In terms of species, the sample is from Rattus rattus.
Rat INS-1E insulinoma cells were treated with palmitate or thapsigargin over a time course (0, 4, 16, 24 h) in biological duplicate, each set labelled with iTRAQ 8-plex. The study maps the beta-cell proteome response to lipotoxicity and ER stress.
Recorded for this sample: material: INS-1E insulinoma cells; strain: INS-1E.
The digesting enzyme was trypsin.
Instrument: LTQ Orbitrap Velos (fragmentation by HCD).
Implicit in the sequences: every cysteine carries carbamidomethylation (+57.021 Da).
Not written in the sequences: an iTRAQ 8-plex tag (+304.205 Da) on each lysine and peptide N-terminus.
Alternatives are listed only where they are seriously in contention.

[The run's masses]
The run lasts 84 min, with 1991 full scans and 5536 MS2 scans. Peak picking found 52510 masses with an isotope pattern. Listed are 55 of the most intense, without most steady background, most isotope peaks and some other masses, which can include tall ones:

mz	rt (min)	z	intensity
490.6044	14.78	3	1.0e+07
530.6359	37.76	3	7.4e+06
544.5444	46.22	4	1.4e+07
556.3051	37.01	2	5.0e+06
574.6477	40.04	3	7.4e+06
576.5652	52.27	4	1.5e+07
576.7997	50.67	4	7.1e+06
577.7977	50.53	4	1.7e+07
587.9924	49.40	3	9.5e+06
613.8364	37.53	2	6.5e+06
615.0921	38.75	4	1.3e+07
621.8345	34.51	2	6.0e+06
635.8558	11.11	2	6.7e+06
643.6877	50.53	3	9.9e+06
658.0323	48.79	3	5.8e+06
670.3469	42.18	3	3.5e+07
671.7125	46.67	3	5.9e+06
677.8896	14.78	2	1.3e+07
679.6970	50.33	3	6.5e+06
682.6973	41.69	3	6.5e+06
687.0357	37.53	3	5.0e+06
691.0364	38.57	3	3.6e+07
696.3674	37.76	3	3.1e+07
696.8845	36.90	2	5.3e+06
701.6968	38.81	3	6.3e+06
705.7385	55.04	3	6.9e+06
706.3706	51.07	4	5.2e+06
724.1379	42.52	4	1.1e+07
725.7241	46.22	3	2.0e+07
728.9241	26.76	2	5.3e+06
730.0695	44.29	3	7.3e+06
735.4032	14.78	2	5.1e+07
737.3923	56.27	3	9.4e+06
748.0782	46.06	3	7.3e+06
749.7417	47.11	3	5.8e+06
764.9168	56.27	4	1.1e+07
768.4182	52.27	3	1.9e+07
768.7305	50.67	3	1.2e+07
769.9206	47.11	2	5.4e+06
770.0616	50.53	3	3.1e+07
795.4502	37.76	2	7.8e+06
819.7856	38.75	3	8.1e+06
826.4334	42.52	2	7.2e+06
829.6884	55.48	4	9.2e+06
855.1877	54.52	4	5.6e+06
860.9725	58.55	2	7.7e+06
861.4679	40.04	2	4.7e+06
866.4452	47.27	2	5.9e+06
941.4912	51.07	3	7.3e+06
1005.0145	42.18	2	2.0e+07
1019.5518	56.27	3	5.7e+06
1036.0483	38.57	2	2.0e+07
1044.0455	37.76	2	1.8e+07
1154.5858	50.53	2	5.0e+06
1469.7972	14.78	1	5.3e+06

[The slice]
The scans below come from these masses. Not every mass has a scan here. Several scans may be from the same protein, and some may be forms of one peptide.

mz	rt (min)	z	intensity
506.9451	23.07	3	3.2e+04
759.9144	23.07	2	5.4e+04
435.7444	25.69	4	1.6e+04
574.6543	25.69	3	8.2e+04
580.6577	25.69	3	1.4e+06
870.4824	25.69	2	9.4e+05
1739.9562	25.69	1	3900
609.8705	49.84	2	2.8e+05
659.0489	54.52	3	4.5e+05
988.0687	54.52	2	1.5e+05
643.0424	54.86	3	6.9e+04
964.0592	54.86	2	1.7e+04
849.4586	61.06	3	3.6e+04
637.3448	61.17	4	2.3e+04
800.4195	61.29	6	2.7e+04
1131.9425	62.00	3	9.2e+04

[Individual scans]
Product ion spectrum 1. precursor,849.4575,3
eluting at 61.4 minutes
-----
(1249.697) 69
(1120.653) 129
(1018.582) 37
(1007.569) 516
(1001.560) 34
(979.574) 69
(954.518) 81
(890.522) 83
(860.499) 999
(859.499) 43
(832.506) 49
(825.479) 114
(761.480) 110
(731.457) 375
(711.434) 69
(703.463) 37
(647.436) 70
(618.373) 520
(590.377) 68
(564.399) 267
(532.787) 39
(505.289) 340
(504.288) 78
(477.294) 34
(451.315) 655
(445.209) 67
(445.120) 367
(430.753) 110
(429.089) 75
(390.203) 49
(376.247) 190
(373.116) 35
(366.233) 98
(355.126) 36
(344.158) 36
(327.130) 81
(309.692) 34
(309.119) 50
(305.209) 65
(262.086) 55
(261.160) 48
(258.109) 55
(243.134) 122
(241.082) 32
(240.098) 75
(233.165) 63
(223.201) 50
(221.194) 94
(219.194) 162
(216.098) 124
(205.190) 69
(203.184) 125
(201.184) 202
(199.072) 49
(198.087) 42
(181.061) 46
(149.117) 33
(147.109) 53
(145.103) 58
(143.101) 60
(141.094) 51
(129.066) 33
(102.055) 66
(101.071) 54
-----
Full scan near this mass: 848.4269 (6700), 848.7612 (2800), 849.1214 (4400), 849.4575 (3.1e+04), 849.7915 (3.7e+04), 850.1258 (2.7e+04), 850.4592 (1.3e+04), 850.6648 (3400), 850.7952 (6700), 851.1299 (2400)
Ions assigned: 451.315: y1; 564.399: y2; 711.434: y3; 825.479: y4; 954.518: y5; 376.247: b1; 505.289: b2; 618.373: b3; 731.457: b4; 860.499: b5; 1007.569: b6; 1120.653: b7; 1249.697: b8; 647.436: y3-CH4SO; 761.480: y4-CH4SO; 890.522: y5-CH4SO; 1018.582: y6-CH4SO; 532.787: y6-H2O++; 477.294: a2; 590.377: a3; 703.463: a4; 832.506: a5; 979.574: a6; 198.087: int. SQ-H2O; 216.098: int. SQ; 233.165: int. FL-CO; 240.098: int. QE-H2O; 243.134: int. EL; 258.109: int. QE; 261.160: int. FL; 262.086: int. NM[+15.9949]; 344.158: int. SQQ; 390.203: int. LEF; 101.071: Imm-Q; 102.055: Imm-E; 305.209: whole tag
Candidates, best first:
- AELLEFLESQQENM[+15.9949]IK (99%)
From: DnaJ heat shock protein family (Hsp40) member C13 (Dnajc13, A0A8I6AFJ7, Rattus norvegicus)

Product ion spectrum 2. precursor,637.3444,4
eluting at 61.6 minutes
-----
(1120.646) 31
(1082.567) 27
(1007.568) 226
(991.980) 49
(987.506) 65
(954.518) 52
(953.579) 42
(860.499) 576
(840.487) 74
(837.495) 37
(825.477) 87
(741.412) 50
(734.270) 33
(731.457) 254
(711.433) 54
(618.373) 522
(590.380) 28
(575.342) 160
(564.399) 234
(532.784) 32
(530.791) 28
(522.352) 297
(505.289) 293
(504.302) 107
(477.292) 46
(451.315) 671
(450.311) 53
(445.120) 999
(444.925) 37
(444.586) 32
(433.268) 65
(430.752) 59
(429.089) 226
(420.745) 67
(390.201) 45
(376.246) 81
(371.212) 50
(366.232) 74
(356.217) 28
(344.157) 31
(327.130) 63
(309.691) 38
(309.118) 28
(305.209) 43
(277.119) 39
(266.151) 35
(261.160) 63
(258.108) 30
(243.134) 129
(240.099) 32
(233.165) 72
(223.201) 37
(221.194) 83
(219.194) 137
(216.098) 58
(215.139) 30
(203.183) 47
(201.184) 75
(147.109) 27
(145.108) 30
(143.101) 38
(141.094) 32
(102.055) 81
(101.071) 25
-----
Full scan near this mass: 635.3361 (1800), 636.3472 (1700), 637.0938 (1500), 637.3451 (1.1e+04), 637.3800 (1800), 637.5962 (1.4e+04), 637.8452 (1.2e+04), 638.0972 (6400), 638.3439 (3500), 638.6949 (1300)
Same neutral mass as scan 1, at another charge and at about the same time. Shared peaks include that scan's b5, b6, b7, y1, y2, y3, y4 and y5.
Ions assigned: 451.315: y1; 564.399: y2; 711.433: y3; 356.217: y3++; 825.477: y4; 954.518: y5; 1082.567: y6; 376.246: b1; 505.289: b2; 618.373: b3; 731.457: b4; 860.499: b5; 1007.568: b6; 1120.646: b7; 532.784: y6-H2O++; 477.292: a2; 590.380: a3; 215.139: int. EL-CO; 216.098: int. SQ; 233.165: int. FL-CO; 240.099: int. QE-H2O; 243.134: int. EL; 258.108: int. QE; 261.160: int. FL; 277.119: int. EF; 344.157: int. SQQ; 390.201: int. LEF; 101.071: Imm-Q; 102.055: Imm-E; 305.209: whole tag
Candidates, best first:
- AELLEFLESQQENM[+15.9949]IK (99%)
From: DnaJ heat shock protein family (Hsp40) member C13 (Dnajc13, A0A8I6AFJ7, Rattus norvegicus)

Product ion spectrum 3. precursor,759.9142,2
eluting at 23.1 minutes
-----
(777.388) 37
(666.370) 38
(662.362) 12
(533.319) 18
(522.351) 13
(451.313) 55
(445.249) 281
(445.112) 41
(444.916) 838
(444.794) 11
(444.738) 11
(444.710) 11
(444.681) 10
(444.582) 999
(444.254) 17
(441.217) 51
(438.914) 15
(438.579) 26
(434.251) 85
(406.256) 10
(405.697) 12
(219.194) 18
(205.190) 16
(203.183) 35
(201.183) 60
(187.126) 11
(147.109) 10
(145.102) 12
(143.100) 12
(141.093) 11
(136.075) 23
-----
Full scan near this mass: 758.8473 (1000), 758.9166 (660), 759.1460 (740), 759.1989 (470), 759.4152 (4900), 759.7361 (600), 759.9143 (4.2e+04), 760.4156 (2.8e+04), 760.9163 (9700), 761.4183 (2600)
Ions assigned: 451.313: y1; 434.251: b1; 533.319: b2; 662.362: b3; 777.388: b4; 406.256: a1; 136.075: Imm-Y
Candidates, best first:
- EVEDYQK (90%)
From: Mitochondrial ribosomal protein S35 (Mrps35, A0ABK0LF84, Rattus norvegicus)

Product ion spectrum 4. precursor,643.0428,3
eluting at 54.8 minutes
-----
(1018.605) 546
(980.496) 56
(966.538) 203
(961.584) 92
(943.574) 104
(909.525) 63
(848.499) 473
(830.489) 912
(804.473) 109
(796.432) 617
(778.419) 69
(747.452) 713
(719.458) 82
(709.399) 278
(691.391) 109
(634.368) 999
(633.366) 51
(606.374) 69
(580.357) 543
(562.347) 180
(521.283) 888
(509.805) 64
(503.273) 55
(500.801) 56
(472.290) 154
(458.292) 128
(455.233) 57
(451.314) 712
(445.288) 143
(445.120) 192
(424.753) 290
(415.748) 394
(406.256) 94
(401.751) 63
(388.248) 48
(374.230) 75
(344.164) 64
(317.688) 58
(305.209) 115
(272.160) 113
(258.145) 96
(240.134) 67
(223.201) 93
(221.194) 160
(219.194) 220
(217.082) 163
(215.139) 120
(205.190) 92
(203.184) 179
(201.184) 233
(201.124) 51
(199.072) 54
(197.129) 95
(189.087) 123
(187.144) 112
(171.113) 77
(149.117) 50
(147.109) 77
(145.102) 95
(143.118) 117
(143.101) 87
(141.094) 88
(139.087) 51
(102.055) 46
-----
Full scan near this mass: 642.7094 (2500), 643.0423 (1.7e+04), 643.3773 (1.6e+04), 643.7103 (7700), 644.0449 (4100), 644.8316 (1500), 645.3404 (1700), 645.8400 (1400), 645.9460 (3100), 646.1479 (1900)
Ions assigned: 451.314: y1; 580.357: y2; 709.399: y3; 796.432: y4; 966.538: y6; 406.256: b1; 521.283: b2; 634.368: b3; 747.452: b4; 848.499: b5; 961.584: b6; 1018.605: b7; 562.347: y2-H2O; 691.391: y3-H2O; 778.419: y4-H2O; 503.273: b2-H2O; 830.489: b5-H2O; 943.574: b6-H2O; 606.374: a3; 719.458: a4; 143.118: int. LG-CO; 171.113: int. LG; 187.144: int. LT-CO; 189.087: int. SE-CO; 197.129: int. LT-H2O; 199.072: int. SE-H2O; 201.124: int. LS; 215.139: int. LT; 217.082: int. SE; 240.134: int. GLS-H2O; 258.145: int. GLS; 272.160: int. TLG; 102.055: Imm-E; 305.209: whole tag
Candidates, best first:
- TDLLTLGLSEEK (99%)
From: COMM domain containing 7 (Commd7, A0ABK0LV51, Rattus norvegicus)

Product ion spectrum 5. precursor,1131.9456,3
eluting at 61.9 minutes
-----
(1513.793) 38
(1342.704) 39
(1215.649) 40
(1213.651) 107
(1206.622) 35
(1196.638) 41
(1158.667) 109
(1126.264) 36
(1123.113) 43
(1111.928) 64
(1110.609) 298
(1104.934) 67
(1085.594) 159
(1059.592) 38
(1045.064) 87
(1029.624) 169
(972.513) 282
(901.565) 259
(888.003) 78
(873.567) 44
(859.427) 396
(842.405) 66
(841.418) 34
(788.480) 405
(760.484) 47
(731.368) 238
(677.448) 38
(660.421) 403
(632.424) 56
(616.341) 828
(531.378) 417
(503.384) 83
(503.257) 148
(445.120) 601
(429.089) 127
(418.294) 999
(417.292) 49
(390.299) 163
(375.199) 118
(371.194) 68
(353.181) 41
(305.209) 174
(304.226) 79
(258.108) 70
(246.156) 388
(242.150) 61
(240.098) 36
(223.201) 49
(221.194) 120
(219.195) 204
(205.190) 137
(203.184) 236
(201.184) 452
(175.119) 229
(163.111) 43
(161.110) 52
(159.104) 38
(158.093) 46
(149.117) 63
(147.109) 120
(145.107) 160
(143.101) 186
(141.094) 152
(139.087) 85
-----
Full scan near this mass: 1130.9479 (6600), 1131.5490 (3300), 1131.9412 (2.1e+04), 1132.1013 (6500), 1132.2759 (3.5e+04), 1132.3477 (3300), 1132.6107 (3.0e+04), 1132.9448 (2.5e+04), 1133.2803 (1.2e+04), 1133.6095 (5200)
Ions assigned: 175.119: y1; 246.156: y2; 375.199: y3; 503.257: y4; 616.341: y5; 731.368: y6; 859.427: y7; 972.513: y8; 1085.594: y9; 1213.651: y10; 1342.704: y11; 888.003: y12++; 1045.064: y15++; 418.294: b1; 531.378: b2; 660.421: b3; 788.480: b4; 901.565: b5; 1029.624: b6; 1158.667: b7; 158.093: y1-NH3; 841.418: y7-H2O; 842.405: y7-NH3; 1196.638: y10-NH3; 390.299: a1; 503.384: a2; 632.424: a3; 760.484: a4; 873.567: a5; 1110.609: prec-CH4SO+++; 1126.264: prec-NH3+++; 240.098: int. EQ-H2O; 242.150: int. QL; 258.108: int. EQ; 353.181: int. LEQ-H2O; 371.194: int. LEQ; 305.209: whole tag
Candidates, best first:
- LLEQLQEM[+15.9949]GQEKEQLIQDLQEAR (99%)
From: GRIP1-associated protein 1 (Gripap1, Q9JHZ4, Rattus norvegicus)

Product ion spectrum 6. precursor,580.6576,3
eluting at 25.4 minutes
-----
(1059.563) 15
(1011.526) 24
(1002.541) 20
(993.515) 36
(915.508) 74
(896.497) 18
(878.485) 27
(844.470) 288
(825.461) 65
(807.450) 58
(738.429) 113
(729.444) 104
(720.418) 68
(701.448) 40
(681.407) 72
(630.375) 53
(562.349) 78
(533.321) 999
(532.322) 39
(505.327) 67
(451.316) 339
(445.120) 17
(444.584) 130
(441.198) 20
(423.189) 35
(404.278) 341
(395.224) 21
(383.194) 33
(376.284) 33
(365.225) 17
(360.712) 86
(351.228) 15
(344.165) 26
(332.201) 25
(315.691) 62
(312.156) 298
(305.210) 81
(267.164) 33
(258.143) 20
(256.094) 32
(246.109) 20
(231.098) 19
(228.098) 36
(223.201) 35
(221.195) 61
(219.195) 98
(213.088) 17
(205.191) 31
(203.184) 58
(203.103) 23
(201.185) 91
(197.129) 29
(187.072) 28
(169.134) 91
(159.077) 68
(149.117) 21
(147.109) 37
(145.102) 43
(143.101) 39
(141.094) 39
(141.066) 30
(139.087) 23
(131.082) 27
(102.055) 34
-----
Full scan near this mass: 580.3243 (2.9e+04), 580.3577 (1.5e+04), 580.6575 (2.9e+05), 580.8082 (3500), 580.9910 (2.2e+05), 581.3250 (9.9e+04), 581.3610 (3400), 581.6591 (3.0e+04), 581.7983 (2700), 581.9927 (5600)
Ions assigned: 451.316: y1; 681.407: y3; 738.429: y4; 825.461: y5; 896.497: y6; 1011.526: y7; 404.278: b1; 533.321: b2; 630.375: b3; 729.444: b4; 844.470: b5; 915.508: b6; 1002.541: b7; 1059.563: b8; 562.349: y2-H2O; 332.201: y3-H2O++; 720.418: y4-H2O; 360.712: y4-H2O++; 807.450: y5-H2O; 878.485: y6-H2O; 993.515: y7-H2O; 376.284: a1; 505.327: a2; 701.448: a4; 131.082: int. AS-CO; 141.066: int. AS-H2O; 159.077: int. AS; 169.134: int. PV-CO; 187.072: int. DA; 197.129: int. PV; 203.103: int. TE-CO; 213.088: int. TE-H2O; 228.098: int. SGT-H2O; 231.098: int. TE; 246.109: int. SGT; 312.156: int. PVD; 383.194: int. PVDA; 441.198: int. EPVD; 102.055: Imm-E; 305.210: whole tag
Candidates, best first:
- VEPVDASGTEK (99%)
From: 4-trimethylaminobutyraldehyde dehydrogenase (Aldh9a1, Q9JLJ3, Rattus norvegicus)

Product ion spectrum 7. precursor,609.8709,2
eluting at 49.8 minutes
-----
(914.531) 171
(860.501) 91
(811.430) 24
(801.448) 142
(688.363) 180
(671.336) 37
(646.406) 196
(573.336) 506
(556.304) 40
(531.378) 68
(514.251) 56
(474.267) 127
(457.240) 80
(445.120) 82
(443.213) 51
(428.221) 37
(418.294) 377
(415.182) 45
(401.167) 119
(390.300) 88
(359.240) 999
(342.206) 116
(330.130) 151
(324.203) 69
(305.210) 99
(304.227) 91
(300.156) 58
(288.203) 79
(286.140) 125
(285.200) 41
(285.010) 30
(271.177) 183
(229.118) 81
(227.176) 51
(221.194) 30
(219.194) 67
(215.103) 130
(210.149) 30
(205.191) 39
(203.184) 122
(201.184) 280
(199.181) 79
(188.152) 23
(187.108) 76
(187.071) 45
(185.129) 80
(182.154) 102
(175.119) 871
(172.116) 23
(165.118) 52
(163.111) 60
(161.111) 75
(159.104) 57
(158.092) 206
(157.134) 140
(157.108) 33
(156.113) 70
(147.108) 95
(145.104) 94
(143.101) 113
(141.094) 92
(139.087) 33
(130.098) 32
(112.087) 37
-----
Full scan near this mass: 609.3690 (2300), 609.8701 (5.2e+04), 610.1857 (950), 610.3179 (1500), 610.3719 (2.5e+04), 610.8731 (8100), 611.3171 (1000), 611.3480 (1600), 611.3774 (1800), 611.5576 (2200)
Ions assigned: 175.119: y1; 288.203: y2; 359.240: y3; 474.267: y4; 573.336: y5; 688.363: y6; 801.448: y7; 418.294: b1; 531.378: b2; 646.406: b3; 860.501: b5; 157.108: y1-H2O; 158.092: y1-NH3; 271.177: y2-NH3; 457.240: y4-NH3; 556.304: y5-NH3; 671.336: y6-NH3; 390.300: a1; 157.134: int. AL-CO; 185.129: int. AL; 187.071: int. DA; 187.108: int. DV-CO; 215.103: int. DV; 229.118: int. ID; 286.140: int. VDA; 300.156: int. DAL; 330.130: int. DVD; 401.167: int. DVDA; 443.213: int. IDVD; 112.087: Imm-R-NH3; 305.210: whole tag
Candidates, best first:
- IIDVDALR (99%)
From: KIAA1671 homolog (Kiaa1671, A0A0G2JZ88, Rattus norvegicus)

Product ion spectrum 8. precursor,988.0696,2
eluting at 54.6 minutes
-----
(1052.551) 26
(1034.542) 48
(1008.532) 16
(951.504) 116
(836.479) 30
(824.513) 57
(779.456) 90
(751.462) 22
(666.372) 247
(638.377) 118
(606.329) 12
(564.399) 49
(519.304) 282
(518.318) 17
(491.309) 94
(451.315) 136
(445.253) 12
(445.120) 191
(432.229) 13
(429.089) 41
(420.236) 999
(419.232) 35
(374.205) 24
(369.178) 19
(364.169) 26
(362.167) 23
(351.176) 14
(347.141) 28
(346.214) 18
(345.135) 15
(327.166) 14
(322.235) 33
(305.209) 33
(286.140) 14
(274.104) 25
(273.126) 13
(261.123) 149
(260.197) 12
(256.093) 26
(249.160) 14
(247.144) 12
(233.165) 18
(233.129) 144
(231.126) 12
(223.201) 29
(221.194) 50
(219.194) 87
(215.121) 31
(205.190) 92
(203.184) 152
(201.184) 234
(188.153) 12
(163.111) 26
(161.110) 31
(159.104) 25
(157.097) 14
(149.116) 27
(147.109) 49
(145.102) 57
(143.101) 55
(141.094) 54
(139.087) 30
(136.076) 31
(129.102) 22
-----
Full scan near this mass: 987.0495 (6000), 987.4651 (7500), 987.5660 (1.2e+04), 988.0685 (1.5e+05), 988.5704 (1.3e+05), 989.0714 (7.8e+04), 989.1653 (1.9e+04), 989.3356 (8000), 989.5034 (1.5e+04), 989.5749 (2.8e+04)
Ions assigned: 451.315: y1; 564.399: y2; 824.513: y4; 420.236: b1; 519.304: b2; 666.372: b3; 779.456: b4; 836.479: b5; 951.504: b6; 1052.551: b7; 1034.542: b7-H2O; 491.309: a2; 638.377: a3; 751.462: a4; 233.129: int. PY-CO; 247.144: int. VF; 256.093: int. GDT-H2O; 261.123: int. PY; 274.104: int. GDT; 286.140: int. LGD; 374.205: int. PYI; 136.076: Imm-Y; 305.209: whole tag
Candidates, best first:
- DVFLGDTVPYIK (99%)
From: PDZ domain-containing protein 8 (Pdzd8, D3ZXY2, Rattus norvegicus)

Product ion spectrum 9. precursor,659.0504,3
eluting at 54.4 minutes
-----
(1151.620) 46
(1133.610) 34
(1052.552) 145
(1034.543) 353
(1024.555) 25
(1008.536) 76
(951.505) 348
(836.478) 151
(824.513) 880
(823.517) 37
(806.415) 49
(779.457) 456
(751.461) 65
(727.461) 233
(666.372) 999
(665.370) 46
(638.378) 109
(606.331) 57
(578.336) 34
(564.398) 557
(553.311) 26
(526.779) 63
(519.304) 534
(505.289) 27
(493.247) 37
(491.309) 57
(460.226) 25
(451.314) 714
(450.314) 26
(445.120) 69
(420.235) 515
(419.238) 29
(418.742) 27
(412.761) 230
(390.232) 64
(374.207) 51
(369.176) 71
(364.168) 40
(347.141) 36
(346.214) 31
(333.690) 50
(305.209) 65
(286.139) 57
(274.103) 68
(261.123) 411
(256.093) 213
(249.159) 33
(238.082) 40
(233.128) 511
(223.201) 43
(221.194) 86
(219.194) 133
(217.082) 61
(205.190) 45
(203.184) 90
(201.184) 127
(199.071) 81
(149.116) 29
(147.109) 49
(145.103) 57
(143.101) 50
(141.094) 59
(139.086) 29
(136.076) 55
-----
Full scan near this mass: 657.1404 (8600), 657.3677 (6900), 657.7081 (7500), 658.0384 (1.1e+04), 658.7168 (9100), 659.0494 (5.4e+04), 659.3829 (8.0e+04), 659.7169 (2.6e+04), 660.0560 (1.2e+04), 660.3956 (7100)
Same neutral mass as scan 8, in a different charge state and at about the same time. Recurring here: that scan's b3, b4, b5, b6, b7, y1, y2 and y4.
Ions assigned: 451.314: y1; 564.398: y2; 727.461: y3; 824.513: y4; 412.761: y4++; 420.235: b1; 519.304: b2; 666.372: b3; 779.457: b4; 836.478: b5; 951.505: b6; 1052.552: b7; 1151.620: b8; 1034.543: b7-H2O; 1133.610: b8-H2O; 491.309: a2; 638.378: a3; 751.461: a4; 1024.555: a7; 199.071: int. DT-H2O; 217.082: int. DT; 233.128: int. PY-CO; 256.093: int. GDT-H2O; 261.123: int. PY; 274.103: int. GDT; 286.139: int. LGD; 374.207: int. PYI; 136.076: Imm-Y; 305.209: whole tag
Candidates, best first:
- DVFLGDTVPYIK (99%)
From: PDZ domain-containing protein 8 (Pdzd8, D3ZXY2, Rattus norvegicus)

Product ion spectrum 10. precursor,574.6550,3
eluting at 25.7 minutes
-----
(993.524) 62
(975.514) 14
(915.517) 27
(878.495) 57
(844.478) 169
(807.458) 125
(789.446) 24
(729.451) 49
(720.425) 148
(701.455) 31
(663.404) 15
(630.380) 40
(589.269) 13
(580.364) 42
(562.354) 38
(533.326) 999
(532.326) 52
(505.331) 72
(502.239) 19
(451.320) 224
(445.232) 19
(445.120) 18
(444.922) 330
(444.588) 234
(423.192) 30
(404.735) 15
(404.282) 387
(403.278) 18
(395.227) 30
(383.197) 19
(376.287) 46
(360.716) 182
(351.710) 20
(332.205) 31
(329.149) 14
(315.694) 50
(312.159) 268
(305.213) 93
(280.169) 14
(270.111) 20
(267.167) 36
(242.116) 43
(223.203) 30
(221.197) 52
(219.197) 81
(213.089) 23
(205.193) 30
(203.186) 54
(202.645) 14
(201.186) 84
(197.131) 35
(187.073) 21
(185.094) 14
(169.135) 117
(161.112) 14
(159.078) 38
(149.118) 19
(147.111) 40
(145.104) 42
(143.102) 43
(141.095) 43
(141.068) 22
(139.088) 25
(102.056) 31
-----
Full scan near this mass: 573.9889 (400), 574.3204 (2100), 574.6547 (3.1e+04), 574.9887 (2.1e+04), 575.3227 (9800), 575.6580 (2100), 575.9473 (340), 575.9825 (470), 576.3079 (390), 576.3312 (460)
Against scan 6, this peptide measures about 18.01 Da lighter. Shared peaks include scan 6's b1, b2, b3, b4, b5, b6 and y1. Moved by the same mass: that scan's y3 to 663.404, y4 to 720.425, y5 to 807.458, y6 to 878.495, y7 to 993.524.
Ions assigned: 451.320: y1; 580.364: y2; 663.404: y3; 332.205: y3++; 720.425: y4; 360.716: y4++; 807.458: y5; 878.495: y6; 993.524: y7; 404.282: b1; 533.326: b2; 630.380: b3; 729.451: b4; 844.478: b5; 915.517: b6; 562.354: y2-H2O; 351.710: y4-H2O++; 789.446: y5-H2O; 395.227: y5-H2O++; 975.514: y7-H2O; 376.287: a1; 505.331: a2; 701.455: a4; 141.068: int. GT[-18.0106]; 159.078: int. AS; 169.135: int. PV-CO; 185.094: int. T[-18.0106]E-CO; 187.073: int. DA; 197.131: int. PV; 213.089: int. T[-18.0106]E; 270.111: int. GT[-18.0106]E; 312.159: int. PVD; 383.197: int. PVDA; 102.056: Imm-E; 305.213: whole tag
Candidates, best first:
- VEPVDASGT[-18.0106]EK (85%)
From: 4-trimethylaminobutyraldehyde dehydrogenase (Aldh9a1, Q9JLJ3, Rattus norvegicus)

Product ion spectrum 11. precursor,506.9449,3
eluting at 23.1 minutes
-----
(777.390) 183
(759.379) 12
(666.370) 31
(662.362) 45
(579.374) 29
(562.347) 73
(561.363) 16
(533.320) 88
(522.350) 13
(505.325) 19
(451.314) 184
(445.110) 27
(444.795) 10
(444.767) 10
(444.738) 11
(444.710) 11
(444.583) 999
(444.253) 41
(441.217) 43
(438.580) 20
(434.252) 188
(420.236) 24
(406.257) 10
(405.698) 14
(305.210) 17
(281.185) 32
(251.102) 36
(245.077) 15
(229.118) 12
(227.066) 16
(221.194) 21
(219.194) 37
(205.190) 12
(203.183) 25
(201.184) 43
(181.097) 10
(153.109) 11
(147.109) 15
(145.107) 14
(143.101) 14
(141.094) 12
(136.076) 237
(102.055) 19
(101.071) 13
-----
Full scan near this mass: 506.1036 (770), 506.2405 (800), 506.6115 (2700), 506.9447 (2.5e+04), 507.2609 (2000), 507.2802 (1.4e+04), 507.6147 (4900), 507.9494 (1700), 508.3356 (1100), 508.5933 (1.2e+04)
Same neutral mass as scan 3, in a different charge state and at about the same time. Shared peaks include scan 3's b1, b2, b3, b4 and y1.
Ions assigned: 451.314: y1; 579.374: y2; 434.252: b1; 533.320: b2; 662.362: b3; 777.390: b4; 561.363: y2-H2O; 562.347: y2-NH3; 759.379: b4-H2O; 406.257: a1; 505.325: a2; 227.066: int. ED-H2O; 229.118: int. VE; 245.077: int. ED; 101.071: Imm-Q; 102.055: Imm-E; 136.076: Imm-Y; 305.210: whole tag
Candidates, best first:
- EVEDYQK (99%)
From: Mitochondrial ribosomal protein S35 (Mrps35, A0ABK0LF84, Rattus norvegicus)

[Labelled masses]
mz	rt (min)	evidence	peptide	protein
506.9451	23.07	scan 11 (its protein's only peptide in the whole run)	EVEDYQK	Mrps35 (rests on one peptide)
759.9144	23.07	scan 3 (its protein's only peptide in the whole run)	EVEDYQK	Mrps35 (rests on one peptide)
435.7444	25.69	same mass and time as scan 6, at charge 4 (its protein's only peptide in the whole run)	VEPVDASGTEK	Aldh9a1 (rests on one peptide)
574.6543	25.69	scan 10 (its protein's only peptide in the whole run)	VEPVDASGT[-18.0106]EK	Aldh9a1 (rests on one peptide)
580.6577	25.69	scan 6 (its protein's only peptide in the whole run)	VEPVDASGTEK	Aldh9a1 (rests on one peptide)
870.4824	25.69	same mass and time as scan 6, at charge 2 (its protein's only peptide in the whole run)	VEPVDASGTEK	Aldh9a1 (rests on one peptide)
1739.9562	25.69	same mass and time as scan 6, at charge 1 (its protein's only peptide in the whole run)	VEPVDASGTEK	Aldh9a1 (rests on one peptide)
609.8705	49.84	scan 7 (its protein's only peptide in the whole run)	IIDVDALR	KIAA1671 homolog (A0A0G2JZ88) (rests on one peptide)
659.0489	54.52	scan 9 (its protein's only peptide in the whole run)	DVFLGDTVPYIK	Pdzd8 (rests on one peptide)
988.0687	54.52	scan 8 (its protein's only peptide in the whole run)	DVFLGDTVPYIK	Pdzd8 (rests on one peptide)
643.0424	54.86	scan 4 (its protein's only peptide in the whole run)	TDLLTLGLSEEK	Commd7 (rests on one peptide)
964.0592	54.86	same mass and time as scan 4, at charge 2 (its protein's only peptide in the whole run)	TDLLTLGLSEEK	Commd7 (rests on one peptide)
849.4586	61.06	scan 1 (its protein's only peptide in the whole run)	AELLEFLESQQENM[+15.9949]IK	Dnajc13 (rests on one peptide)
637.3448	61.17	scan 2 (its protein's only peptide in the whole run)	AELLEFLESQQENM[+15.9949]IK	Dnajc13 (rests on one peptide)
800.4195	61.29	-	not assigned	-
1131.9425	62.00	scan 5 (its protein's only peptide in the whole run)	LLEQLQEM[+15.9949]GQEKEQLIQDLQEAR	Gripap1 (rests on one peptide)